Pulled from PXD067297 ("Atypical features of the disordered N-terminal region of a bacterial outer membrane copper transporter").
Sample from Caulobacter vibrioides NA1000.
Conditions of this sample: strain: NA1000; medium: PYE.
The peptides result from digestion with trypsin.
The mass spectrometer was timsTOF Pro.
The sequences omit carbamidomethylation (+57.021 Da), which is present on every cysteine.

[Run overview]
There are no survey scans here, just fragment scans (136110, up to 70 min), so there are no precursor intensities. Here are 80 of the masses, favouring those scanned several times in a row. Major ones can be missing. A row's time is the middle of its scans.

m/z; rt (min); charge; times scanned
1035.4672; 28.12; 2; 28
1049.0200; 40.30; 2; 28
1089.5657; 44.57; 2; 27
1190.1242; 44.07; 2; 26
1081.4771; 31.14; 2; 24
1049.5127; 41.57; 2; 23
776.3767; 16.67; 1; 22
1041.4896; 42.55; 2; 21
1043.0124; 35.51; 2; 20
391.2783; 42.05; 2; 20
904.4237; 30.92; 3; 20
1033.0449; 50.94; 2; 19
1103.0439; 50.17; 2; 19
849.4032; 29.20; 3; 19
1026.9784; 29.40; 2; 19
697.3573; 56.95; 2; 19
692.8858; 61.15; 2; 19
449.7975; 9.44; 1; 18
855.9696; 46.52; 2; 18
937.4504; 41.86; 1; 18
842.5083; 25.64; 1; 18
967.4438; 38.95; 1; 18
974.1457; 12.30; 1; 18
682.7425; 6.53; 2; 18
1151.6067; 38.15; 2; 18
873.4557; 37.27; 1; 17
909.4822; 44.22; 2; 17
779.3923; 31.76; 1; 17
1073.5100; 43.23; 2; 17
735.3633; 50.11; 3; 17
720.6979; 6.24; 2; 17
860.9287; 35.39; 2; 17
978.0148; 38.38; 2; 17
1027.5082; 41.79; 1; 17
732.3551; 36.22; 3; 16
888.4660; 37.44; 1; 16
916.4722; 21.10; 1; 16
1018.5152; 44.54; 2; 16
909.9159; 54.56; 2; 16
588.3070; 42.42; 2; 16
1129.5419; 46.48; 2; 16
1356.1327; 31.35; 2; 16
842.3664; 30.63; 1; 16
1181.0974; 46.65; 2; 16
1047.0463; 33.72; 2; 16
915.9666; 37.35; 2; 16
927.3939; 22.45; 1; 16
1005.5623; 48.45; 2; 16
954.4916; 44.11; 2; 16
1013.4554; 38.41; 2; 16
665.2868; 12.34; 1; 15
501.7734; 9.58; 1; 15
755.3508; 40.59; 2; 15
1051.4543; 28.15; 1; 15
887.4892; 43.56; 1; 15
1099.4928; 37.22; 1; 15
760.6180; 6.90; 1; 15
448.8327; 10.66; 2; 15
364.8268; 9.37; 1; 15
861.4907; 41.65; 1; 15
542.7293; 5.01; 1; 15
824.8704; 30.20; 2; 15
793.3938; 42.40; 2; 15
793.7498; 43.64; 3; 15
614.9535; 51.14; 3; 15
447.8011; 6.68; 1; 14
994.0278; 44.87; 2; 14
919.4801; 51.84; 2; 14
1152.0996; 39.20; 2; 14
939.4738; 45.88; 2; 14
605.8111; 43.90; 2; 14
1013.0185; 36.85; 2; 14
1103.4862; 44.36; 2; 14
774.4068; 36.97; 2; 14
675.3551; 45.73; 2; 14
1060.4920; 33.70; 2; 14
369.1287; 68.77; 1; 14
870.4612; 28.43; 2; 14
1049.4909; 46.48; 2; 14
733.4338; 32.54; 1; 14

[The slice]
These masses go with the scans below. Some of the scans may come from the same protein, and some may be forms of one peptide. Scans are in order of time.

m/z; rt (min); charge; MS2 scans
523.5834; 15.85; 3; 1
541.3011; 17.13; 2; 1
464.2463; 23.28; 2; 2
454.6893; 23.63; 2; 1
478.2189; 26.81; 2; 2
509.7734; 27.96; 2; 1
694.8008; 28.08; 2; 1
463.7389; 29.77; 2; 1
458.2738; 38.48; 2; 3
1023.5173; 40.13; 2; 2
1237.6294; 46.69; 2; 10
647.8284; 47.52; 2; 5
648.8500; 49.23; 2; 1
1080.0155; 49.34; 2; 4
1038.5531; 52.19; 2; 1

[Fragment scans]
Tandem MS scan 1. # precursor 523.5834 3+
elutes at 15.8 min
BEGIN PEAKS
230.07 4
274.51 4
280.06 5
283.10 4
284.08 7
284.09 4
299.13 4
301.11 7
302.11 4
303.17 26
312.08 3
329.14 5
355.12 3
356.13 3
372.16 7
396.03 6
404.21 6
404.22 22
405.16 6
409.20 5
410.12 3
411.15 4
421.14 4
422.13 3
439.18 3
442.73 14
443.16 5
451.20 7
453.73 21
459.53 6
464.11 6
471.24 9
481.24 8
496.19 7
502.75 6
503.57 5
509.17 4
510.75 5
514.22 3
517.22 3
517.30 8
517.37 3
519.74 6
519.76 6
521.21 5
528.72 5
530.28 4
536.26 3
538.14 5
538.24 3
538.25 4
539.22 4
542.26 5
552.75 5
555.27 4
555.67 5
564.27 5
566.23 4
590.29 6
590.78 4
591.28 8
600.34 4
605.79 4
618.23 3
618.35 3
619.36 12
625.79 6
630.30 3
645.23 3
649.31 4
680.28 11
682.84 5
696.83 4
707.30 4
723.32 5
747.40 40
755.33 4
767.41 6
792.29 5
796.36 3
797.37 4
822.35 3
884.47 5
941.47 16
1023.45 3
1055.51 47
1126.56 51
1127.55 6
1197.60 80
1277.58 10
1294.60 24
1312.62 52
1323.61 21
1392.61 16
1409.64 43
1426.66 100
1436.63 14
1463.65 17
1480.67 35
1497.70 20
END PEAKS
Top hit: AANDAANGHETLTGAR, very high
Annotated peaks: {"1426.66": "y14", "1197.60": "y12", "1312.62": "y13", "1126.56": "y11", "1055.51": "y10", "1409.64": "y14-NH3", "747.40": "y7", "1480.67": "y15-NH3", "303.17": "y3", "1294.60": "y13-H2O", "404.22": "y4", "1323.61": "b14", "1497.70": "y15", "941.47": "y9", "442.73": "y8++", "471.24": "y9++", "517.30": "y5", "481.24": "int. HETL", "372.16": "b4", "301.11": "int. AND", "590.29": "y12-H2O++", "519.76": "y10-NH3++", "884.47": "y8", "555.27": "y11-NH3++", "590.78": "y12-NH3++", "600.34": "y6-H2O", "618.35": "y6", "355.12": "b4-NH3", "514.22": "b6", "822.35": "b9"}

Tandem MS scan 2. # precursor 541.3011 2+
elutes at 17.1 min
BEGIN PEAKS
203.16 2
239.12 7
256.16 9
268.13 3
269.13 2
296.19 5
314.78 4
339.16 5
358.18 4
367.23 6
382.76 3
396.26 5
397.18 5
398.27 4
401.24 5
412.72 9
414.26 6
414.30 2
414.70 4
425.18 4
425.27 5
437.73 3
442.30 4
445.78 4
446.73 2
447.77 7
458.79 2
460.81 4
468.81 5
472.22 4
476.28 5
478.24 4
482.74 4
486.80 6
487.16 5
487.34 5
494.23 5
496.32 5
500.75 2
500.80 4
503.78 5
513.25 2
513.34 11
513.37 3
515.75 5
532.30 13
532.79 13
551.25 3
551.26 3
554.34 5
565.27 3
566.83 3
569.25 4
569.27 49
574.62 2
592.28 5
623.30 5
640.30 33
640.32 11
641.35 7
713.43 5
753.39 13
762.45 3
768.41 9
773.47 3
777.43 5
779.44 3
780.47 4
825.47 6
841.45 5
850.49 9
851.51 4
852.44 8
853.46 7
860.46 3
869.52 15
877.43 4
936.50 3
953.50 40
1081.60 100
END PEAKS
Top hit: KTVLAPTSAHG, very high
Annotated peaks: {"1081.60": "precursor", "569.27": "y6", "953.50": "y10", "640.30": "y7", "869.52": "b9", "753.39": "y8", "532.30": "precursor-H2O++", "532.79": "precursor-NH3++", "513.34": "b5", "494.23": "int. PTSAH", "503.78": "b10++", "425.27": "b4-NH3", "496.32": "b5-NH3", "442.30": "b4", "851.51": "b9-H2O", "780.47": "b8-H2O", "472.22": "y5", "551.26": "y6-H2O"}

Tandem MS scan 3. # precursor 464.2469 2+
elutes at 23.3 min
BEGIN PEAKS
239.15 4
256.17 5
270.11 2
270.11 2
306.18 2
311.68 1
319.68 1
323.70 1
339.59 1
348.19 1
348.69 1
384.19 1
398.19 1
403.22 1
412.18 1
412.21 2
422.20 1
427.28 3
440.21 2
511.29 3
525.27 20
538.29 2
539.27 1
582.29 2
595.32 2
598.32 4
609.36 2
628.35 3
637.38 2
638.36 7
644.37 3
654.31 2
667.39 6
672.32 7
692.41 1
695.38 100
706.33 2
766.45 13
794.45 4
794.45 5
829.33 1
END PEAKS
Top hit: VRPGDLGVD, very high
Annotated peaks: {"695.38": "b7", "525.27": "b5", "766.45": "a8", "638.36": "b6", "672.32": "y7", "667.39": "a7", "794.45": "b8", "256.17": "b2", "239.15": "b2-NH3", "270.11": "int. PGD", "654.31": "y7-H2O", "319.68": "b6++", "403.22": "y4", "348.19": "b7++"}

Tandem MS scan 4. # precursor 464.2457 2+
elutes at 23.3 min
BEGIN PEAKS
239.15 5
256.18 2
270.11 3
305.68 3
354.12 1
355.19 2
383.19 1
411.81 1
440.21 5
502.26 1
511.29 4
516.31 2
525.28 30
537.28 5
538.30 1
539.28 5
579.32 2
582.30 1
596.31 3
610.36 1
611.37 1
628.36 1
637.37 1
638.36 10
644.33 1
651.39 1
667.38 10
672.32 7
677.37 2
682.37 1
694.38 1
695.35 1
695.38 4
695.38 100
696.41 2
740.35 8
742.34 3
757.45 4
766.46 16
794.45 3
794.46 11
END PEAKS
The same precursor as scan 3 and at about the same time. Recurring here: that scan's b2, b5, b6, b7, b8 and y7.
Top hit: VRPGDLGVD, very high
Annotated peaks: {"695.38": "b7", "525.28": "b5", "766.46": "a8", "667.38": "a7", "638.36": "b6", "672.32": "y7", "239.15": "b2-NH3", "539.28": "int. PGDLGV", "794.45": "b8", "270.11": "int. PGD", "256.18": "b2", "677.37": "b7-H2O"}

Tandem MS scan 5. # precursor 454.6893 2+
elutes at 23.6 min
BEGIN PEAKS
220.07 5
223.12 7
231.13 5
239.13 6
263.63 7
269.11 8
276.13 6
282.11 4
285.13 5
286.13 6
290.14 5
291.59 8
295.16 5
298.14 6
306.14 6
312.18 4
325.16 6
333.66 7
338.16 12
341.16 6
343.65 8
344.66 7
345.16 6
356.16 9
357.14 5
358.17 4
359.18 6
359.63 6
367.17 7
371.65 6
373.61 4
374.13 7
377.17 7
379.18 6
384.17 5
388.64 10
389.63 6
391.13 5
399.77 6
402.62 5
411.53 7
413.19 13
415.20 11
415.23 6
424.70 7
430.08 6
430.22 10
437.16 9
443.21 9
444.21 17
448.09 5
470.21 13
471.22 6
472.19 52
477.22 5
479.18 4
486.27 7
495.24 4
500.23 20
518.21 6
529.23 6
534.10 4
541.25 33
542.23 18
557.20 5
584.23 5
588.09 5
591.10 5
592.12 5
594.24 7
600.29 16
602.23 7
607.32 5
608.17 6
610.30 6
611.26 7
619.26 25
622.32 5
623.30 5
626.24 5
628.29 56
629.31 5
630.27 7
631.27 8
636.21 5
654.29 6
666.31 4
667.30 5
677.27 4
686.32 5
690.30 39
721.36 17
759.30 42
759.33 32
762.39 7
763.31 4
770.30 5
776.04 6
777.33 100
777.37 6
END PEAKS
Top hit: MSAFHGQM, very high
Annotated peaks: {"777.33": "y7", "472.19": "y4", "690.30": "y6", "759.33": "b7", "619.26": "y5", "413.19": "int. AFHG", "443.21": "int. SAFH", "631.27": "b6", "602.23": "y5-NH3", "371.65": "b7-NH3++"}

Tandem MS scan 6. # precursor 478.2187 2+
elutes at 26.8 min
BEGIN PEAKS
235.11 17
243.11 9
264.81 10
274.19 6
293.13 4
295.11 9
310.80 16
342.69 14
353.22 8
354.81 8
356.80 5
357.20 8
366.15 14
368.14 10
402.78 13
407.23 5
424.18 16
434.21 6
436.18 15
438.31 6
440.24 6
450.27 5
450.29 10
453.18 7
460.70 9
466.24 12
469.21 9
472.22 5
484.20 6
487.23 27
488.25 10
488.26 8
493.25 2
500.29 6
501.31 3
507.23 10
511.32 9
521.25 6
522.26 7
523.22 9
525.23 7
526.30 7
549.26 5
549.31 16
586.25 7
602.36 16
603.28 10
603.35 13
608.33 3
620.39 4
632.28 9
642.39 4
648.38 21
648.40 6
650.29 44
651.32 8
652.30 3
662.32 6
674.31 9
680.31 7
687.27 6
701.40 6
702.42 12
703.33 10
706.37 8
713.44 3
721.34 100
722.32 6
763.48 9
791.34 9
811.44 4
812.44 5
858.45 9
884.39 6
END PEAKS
Top hit: AYAYMLSH, very high
Annotated peaks: {"721.34": "y6", "650.29": "y5", "487.23": "y4", "235.11": "b2", "366.15": "int. AYM", "703.33": "y6-H2O", "469.21": "b4", "632.28": "y5-H2O", "243.11": "y2", "884.39": "y7"}

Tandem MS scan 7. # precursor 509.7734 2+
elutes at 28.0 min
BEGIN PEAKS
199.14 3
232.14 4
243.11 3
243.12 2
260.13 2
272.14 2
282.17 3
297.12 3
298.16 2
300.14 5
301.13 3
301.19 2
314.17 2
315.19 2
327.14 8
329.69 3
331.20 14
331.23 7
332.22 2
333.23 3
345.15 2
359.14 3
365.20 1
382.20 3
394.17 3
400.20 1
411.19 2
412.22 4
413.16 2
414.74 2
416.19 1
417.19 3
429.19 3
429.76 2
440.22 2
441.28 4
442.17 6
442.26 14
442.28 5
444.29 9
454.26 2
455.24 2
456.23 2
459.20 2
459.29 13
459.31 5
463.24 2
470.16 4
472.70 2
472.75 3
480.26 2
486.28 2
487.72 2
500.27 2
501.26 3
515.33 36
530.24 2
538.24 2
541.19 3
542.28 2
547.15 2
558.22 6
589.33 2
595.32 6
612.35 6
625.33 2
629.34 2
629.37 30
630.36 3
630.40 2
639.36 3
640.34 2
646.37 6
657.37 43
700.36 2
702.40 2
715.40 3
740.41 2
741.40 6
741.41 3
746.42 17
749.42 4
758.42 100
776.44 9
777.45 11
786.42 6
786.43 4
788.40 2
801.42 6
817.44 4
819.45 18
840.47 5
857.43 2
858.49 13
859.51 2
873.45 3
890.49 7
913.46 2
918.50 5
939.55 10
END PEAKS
Top hit: GANFNAIVGR, very high
Annotated peaks: {"515.33": "y5", "629.37": "y6", "331.20": "y3", "776.44": "y7", "444.29": "y4", "890.49": "y8", "558.22": "b6-NH3", "612.35": "y6-NH3", "232.14": "y2", "501.26": "precursor-NH3++", "243.11": "b3", "472.75": "y9-NH3++", "873.45": "y8-NH3", "315.19": "y6++"}

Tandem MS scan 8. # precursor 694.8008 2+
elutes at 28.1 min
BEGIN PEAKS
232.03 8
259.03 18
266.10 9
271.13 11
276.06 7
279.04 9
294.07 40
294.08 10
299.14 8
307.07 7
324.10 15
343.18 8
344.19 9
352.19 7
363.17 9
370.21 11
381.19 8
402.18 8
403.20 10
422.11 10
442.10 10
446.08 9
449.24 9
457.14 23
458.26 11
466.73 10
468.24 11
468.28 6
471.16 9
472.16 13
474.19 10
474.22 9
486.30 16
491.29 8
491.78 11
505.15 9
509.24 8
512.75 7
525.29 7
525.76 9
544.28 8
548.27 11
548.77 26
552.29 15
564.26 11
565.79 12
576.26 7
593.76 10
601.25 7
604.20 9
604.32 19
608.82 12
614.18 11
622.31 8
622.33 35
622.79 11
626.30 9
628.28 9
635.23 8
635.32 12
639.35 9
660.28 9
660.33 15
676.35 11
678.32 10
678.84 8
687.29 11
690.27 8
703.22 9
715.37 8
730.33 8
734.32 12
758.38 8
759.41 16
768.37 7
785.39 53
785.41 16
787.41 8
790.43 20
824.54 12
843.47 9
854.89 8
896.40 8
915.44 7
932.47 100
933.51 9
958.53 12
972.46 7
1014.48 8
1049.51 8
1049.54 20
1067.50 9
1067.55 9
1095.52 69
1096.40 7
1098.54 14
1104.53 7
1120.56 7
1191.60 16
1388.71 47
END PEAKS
Top hit: LTHAAGAYFYCD, very high
Annotated peaks: {"932.47": "b9", "1095.52": "b10", "785.39": "b8", "294.07": "y2", "622.33": "b7", "457.14": "y3", "604.32": "b7-H2O", "548.27": "b10++", "466.73": "b9++", "604.20": "y4", "628.28": "b11++", "381.19": "int. THAA", "352.19": "b3", "276.06": "y2-H2O"}

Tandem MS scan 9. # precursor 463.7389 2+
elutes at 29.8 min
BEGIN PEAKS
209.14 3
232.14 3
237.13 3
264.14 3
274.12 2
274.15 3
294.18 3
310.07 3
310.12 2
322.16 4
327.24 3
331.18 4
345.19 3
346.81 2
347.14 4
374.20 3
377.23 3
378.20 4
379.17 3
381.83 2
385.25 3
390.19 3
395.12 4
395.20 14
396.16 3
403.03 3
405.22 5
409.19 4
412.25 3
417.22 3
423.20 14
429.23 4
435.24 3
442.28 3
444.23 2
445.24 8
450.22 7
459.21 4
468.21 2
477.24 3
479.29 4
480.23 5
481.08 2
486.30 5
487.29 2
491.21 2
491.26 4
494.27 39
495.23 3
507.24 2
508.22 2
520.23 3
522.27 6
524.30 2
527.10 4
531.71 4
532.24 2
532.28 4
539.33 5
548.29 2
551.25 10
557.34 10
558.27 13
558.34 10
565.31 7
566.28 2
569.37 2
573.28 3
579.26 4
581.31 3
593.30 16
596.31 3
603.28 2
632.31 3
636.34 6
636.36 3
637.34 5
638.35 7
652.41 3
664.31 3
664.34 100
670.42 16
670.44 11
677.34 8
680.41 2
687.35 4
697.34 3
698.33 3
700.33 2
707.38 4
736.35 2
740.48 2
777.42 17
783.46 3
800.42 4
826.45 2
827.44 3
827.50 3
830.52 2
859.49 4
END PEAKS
Top hit: LGDHVAAIM, high
Annotated peaks: {"664.34": "b7", "494.27": "a5", "777.42": "b8", "593.30": "b6", "395.20": "a4", "423.20": "b4", "565.31": "a6", "636.34": "a7", "522.27": "b5", "405.22": "y4"}

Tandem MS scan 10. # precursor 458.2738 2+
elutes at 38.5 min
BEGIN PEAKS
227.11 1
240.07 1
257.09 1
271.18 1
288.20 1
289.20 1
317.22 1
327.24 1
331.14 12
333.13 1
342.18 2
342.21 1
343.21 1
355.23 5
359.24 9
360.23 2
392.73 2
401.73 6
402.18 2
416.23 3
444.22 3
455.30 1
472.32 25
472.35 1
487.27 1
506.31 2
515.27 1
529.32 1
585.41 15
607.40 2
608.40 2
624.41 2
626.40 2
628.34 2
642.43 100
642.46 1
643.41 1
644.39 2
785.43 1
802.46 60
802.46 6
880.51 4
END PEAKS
Top hit: LCGLLAIR, very high
Annotated peaks: {"642.43": "y6", "472.32": "y4", "585.41": "y5", "331.14": "b3", "359.24": "y3", "802.46": "y7", "401.73": "y7++", "355.23": "int. GLLA", "416.23": "a4", "444.22": "b4", "628.34": "b6", "288.20": "y2", "785.43": "y7-NH3", "455.30": "y4-NH3", "271.18": "y2-NH3", "342.21": "y3-NH3"}

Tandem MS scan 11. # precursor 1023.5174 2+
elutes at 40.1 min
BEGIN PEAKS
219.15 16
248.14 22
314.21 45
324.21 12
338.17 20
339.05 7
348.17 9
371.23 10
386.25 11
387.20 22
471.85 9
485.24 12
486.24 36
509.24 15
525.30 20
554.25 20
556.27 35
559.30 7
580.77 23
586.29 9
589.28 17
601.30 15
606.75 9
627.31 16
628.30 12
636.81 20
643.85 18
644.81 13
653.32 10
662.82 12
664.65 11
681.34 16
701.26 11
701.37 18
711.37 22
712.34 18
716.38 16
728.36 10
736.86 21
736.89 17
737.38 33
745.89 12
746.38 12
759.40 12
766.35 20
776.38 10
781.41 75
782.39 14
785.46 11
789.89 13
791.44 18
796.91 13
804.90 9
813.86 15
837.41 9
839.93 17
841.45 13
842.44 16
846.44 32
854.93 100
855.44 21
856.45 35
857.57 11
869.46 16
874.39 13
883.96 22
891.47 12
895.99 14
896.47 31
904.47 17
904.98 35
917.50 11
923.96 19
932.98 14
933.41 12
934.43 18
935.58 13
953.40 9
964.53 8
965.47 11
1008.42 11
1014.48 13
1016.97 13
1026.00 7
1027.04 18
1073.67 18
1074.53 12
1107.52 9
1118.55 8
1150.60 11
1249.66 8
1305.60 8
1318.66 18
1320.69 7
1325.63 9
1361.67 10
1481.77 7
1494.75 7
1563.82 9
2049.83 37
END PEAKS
Top hit: TVLAPTSAHGTNPATAAFVGY, very high
Annotated peaks: {"854.93": "b18++", "781.41": "b17++", "314.21": "b3", "556.27": "y5", "904.98": "b19++ isotope", "737.38": "b16-NH3++", "846.44": "b18-NH3++", "338.17": "y3", "923.96": "b20-H2O++", "701.37": "b15-H2O++", "1318.66": "b14", "736.89": "b16-H2O++", "904.47": "b19++", "627.31": "y6", "932.98": "b20++", "644.81": "y13-NH3++", "745.89": "b16++", "485.24": "y4", "1150.60": "b12", "917.50": "b10-H2O", "653.32": "y13++", "728.36": "y7", "1305.60": "y13"}

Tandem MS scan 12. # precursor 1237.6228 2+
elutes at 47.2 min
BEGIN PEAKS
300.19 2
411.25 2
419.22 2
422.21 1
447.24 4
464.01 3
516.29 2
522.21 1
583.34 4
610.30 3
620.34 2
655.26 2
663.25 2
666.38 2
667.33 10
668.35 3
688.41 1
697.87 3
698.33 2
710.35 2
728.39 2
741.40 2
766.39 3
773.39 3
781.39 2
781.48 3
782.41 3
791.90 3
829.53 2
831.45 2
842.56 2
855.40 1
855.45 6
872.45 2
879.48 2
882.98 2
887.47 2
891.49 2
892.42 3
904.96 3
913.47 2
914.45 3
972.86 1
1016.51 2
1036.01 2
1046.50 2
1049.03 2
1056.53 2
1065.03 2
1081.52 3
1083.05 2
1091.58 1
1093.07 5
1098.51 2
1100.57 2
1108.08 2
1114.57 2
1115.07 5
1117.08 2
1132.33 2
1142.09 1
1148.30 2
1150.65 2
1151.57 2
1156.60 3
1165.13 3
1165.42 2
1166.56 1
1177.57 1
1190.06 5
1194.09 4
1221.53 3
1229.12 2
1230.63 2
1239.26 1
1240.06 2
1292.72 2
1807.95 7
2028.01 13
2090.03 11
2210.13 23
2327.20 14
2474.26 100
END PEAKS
Compared with scan 11, the neutral mass is about 428.21 Da heavier. Moved by the same mass: that scan's y3 to 766.39 (y7 here), y4 to 913.47 (y8 here), y7 to 1156.60 (y11 here).
Top hit: TVLAPTSAHGTNPATAAFVGYTVVE, very high
Annotated peaks: {"2474.26": "precursor", "2210.13": "b23-H2O", "2327.20": "b24", "2028.01": "b21", "2090.03": "y21", "667.33": "y6", "1807.95": "b19", "447.24": "y4", "583.34": "b6", "610.30": "y5", "1156.60": "y11", "766.39": "y7", "1229.12": "precursor-NH3++", "1230.63": "b13-NH3", "710.35": "b15++", "1065.03": "b22++", "300.19": "int. TVV", "913.47": "y8", "1056.53": "b22-NH3++", "741.40": "b8", "1114.57": "b23++", "781.39": "b17++"}

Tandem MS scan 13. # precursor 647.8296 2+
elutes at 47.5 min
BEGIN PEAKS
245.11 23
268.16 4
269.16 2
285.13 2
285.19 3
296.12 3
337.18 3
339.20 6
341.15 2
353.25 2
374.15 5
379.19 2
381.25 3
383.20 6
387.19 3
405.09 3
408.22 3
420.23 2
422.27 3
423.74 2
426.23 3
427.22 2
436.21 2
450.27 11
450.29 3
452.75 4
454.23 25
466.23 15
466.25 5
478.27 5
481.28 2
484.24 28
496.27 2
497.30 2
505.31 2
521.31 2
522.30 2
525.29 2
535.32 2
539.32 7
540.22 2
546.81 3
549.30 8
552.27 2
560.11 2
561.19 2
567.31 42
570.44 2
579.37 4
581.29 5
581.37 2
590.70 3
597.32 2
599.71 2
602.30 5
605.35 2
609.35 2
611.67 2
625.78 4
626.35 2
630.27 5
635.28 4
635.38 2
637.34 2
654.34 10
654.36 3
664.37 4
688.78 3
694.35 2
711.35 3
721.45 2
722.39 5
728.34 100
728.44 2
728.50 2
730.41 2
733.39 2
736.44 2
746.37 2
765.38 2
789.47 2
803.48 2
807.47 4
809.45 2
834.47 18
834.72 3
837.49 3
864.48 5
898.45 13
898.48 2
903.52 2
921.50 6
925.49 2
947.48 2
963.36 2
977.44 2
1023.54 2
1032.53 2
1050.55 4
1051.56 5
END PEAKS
Top hit: DAPIGLPGLSEPE, very high
Annotated peaks: {"728.34": "y7", "567.31": "b6", "484.24": "int. PGLSE", "454.23": "b5", "245.11": "y2", "834.47": "b9", "898.45": "y9", "549.30": "b6-H2O", "539.32": "a6", "921.50": "b10", "581.29": "int. PGLSEP", "374.15": "y3", "664.37": "b7", "1050.55": "b11", "268.16": "int. PIG", "381.25": "int. PIGL", "387.19": "int. GLSE", "426.23": "a5", "379.19": "b4-H2O", "436.21": "b5-H2O", "1032.53": "b11-H2O", "535.32": "int. PIGLPG"}

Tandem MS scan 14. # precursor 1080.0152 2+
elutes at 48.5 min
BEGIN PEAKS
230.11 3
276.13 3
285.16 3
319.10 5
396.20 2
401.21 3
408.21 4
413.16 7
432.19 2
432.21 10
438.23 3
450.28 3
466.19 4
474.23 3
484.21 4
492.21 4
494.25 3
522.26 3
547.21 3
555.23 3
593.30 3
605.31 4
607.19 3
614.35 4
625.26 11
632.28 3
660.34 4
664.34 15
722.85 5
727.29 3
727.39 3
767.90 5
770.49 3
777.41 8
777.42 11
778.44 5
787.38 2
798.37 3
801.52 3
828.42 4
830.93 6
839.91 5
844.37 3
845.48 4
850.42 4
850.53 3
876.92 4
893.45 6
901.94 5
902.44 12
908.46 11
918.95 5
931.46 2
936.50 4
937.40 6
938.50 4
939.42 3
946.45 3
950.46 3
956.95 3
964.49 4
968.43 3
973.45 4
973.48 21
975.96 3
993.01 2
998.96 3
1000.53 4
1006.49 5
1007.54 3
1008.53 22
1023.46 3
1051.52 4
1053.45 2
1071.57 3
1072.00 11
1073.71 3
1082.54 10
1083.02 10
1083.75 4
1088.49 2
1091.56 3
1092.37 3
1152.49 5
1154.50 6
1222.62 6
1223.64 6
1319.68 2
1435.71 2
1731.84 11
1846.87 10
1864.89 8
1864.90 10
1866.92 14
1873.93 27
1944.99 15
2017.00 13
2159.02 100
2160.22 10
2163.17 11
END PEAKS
Relative to scan 9, the neutral mass is about 1232.55 Da heavier. The peaks in common include scan 9's b5, b6, b7 and b8.
Top hit: LGDHVAAIMVTNPNTCGLFE, very high
Annotated peaks: {"2159.02": "precursor", "664.34": "b7", "777.42": "b8", "625.26": "y5", "908.46": "b9", "1846.87": "b18-H2O", "1864.90": "b18", "1222.62": "b12", "937.40": "y8", "1006.49": "b19++", "1152.49": "y10", "767.90": "b15++", "660.34": "b13++", "408.21": "y3", "593.30": "b6", "1023.46": "y19++", "522.26": "b5", "1007.54": "b10", "1319.68": "b13", "432.19": "int. TCGL"}

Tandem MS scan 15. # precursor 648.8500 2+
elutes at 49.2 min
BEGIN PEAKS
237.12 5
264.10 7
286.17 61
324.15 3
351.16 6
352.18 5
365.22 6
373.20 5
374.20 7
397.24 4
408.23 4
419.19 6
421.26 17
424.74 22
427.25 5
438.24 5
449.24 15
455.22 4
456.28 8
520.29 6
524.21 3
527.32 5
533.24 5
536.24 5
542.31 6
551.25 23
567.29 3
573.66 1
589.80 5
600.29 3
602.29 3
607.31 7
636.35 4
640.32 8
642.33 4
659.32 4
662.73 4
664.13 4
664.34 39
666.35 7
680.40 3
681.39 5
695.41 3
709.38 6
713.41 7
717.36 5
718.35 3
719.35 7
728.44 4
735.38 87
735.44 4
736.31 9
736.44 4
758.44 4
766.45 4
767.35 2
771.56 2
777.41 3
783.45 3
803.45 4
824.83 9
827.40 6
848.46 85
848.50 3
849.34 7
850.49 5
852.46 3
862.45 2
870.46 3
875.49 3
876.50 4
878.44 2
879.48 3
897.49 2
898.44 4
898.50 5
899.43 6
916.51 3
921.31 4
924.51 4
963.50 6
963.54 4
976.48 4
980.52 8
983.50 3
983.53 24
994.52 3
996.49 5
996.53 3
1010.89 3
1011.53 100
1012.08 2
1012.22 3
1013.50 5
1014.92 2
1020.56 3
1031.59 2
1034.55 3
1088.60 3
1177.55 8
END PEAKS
Top hit: NHAIDLALYPLG, high
Annotated peaks: {"1011.53": "b9", "735.38": "b7", "848.46": "b8", "286.17": "y3", "664.34": "b6", "983.53": "a9", "551.25": "b5", "424.74": "b8++", "449.24": "y4", "533.24": "b5-H2O", "717.36": "b7-H2O", "718.35": "b7-NH3"}

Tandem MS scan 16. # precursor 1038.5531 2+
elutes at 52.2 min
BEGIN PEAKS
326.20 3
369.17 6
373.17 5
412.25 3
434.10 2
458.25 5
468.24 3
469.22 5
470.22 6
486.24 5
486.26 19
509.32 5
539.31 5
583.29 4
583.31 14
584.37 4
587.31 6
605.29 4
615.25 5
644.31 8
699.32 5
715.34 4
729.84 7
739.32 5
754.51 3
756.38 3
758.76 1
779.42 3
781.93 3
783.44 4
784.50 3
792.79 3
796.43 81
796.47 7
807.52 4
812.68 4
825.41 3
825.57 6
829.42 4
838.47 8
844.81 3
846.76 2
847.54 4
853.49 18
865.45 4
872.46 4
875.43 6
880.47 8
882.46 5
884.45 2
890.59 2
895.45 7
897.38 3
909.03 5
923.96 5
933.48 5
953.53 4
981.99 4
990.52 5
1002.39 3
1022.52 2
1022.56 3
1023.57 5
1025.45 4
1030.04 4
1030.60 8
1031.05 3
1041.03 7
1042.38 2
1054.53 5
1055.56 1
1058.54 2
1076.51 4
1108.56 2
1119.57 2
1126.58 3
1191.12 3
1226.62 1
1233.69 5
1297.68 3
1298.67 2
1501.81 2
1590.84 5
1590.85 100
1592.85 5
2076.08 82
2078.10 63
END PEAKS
Top hit: TGVDLPPVTAAPSSDLN(-nh3)GLLR, very low
Annotated peaks: {"1590.85": "y16", "486.26": "b5", "583.31": "b6", "880.47": "b9", "373.17": "b4", "783.44": "y7", "1030.04": "precursor-NH3++", "1297.68": "y13", "779.42": "b8", "1022.56": "b11", "468.24": "b5-H2O", "1108.56": "y11-NH3"}

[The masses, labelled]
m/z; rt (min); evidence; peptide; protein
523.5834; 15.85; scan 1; AANDAANGHETLTGAR; gcvPB
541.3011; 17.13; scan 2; KTVLAPTSAHG; gcvPB
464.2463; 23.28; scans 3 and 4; VRPGDLGVD; gcvPB
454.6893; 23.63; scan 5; MSAFHGQM; gcvPB
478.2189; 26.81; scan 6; AYAYMLSH; gcvPB
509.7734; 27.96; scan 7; GANFNAIVGR; gcvPB
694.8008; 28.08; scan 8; LTHAAGAYFYCD; gcvPB
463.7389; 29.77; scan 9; LGDHVAAIM; gcvPB
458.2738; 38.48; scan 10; LCGLLAIR; gcvPB
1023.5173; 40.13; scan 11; TVLAPTSAHGTNPATAAFVGY; gcvPB
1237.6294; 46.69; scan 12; TVLAPTSAHGTNPATAAFVGYTVVE; gcvPB
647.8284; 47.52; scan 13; DAPIGLPGLSEPE; gcvPB
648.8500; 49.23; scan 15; NHAIDLALYPLG; gcvPB
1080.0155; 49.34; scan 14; LGDHVAAIMVTNPNTCGLFE; gcvPB
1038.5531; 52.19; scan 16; TGVDLPPVTAAPSSDLN(-nh3)GLLR (only a guess); gcvPB, if the peptide is right

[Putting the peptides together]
- Scans 1, 2, 3, 4, 5, 6, 7, 8, 9, 10, 11, 12, 13, 14 and 15: 14 peptides of Probable glycine dehydrogenase (decarboxylating) subunit 2 (gcvPB, Q9A354). These scans cover residues 12-27, 66-78, 90-101, 168-175, 187-212, 230-249, 258-288, 352-359 and 365-372 of its 524 residues. Scan 16 may belong here too.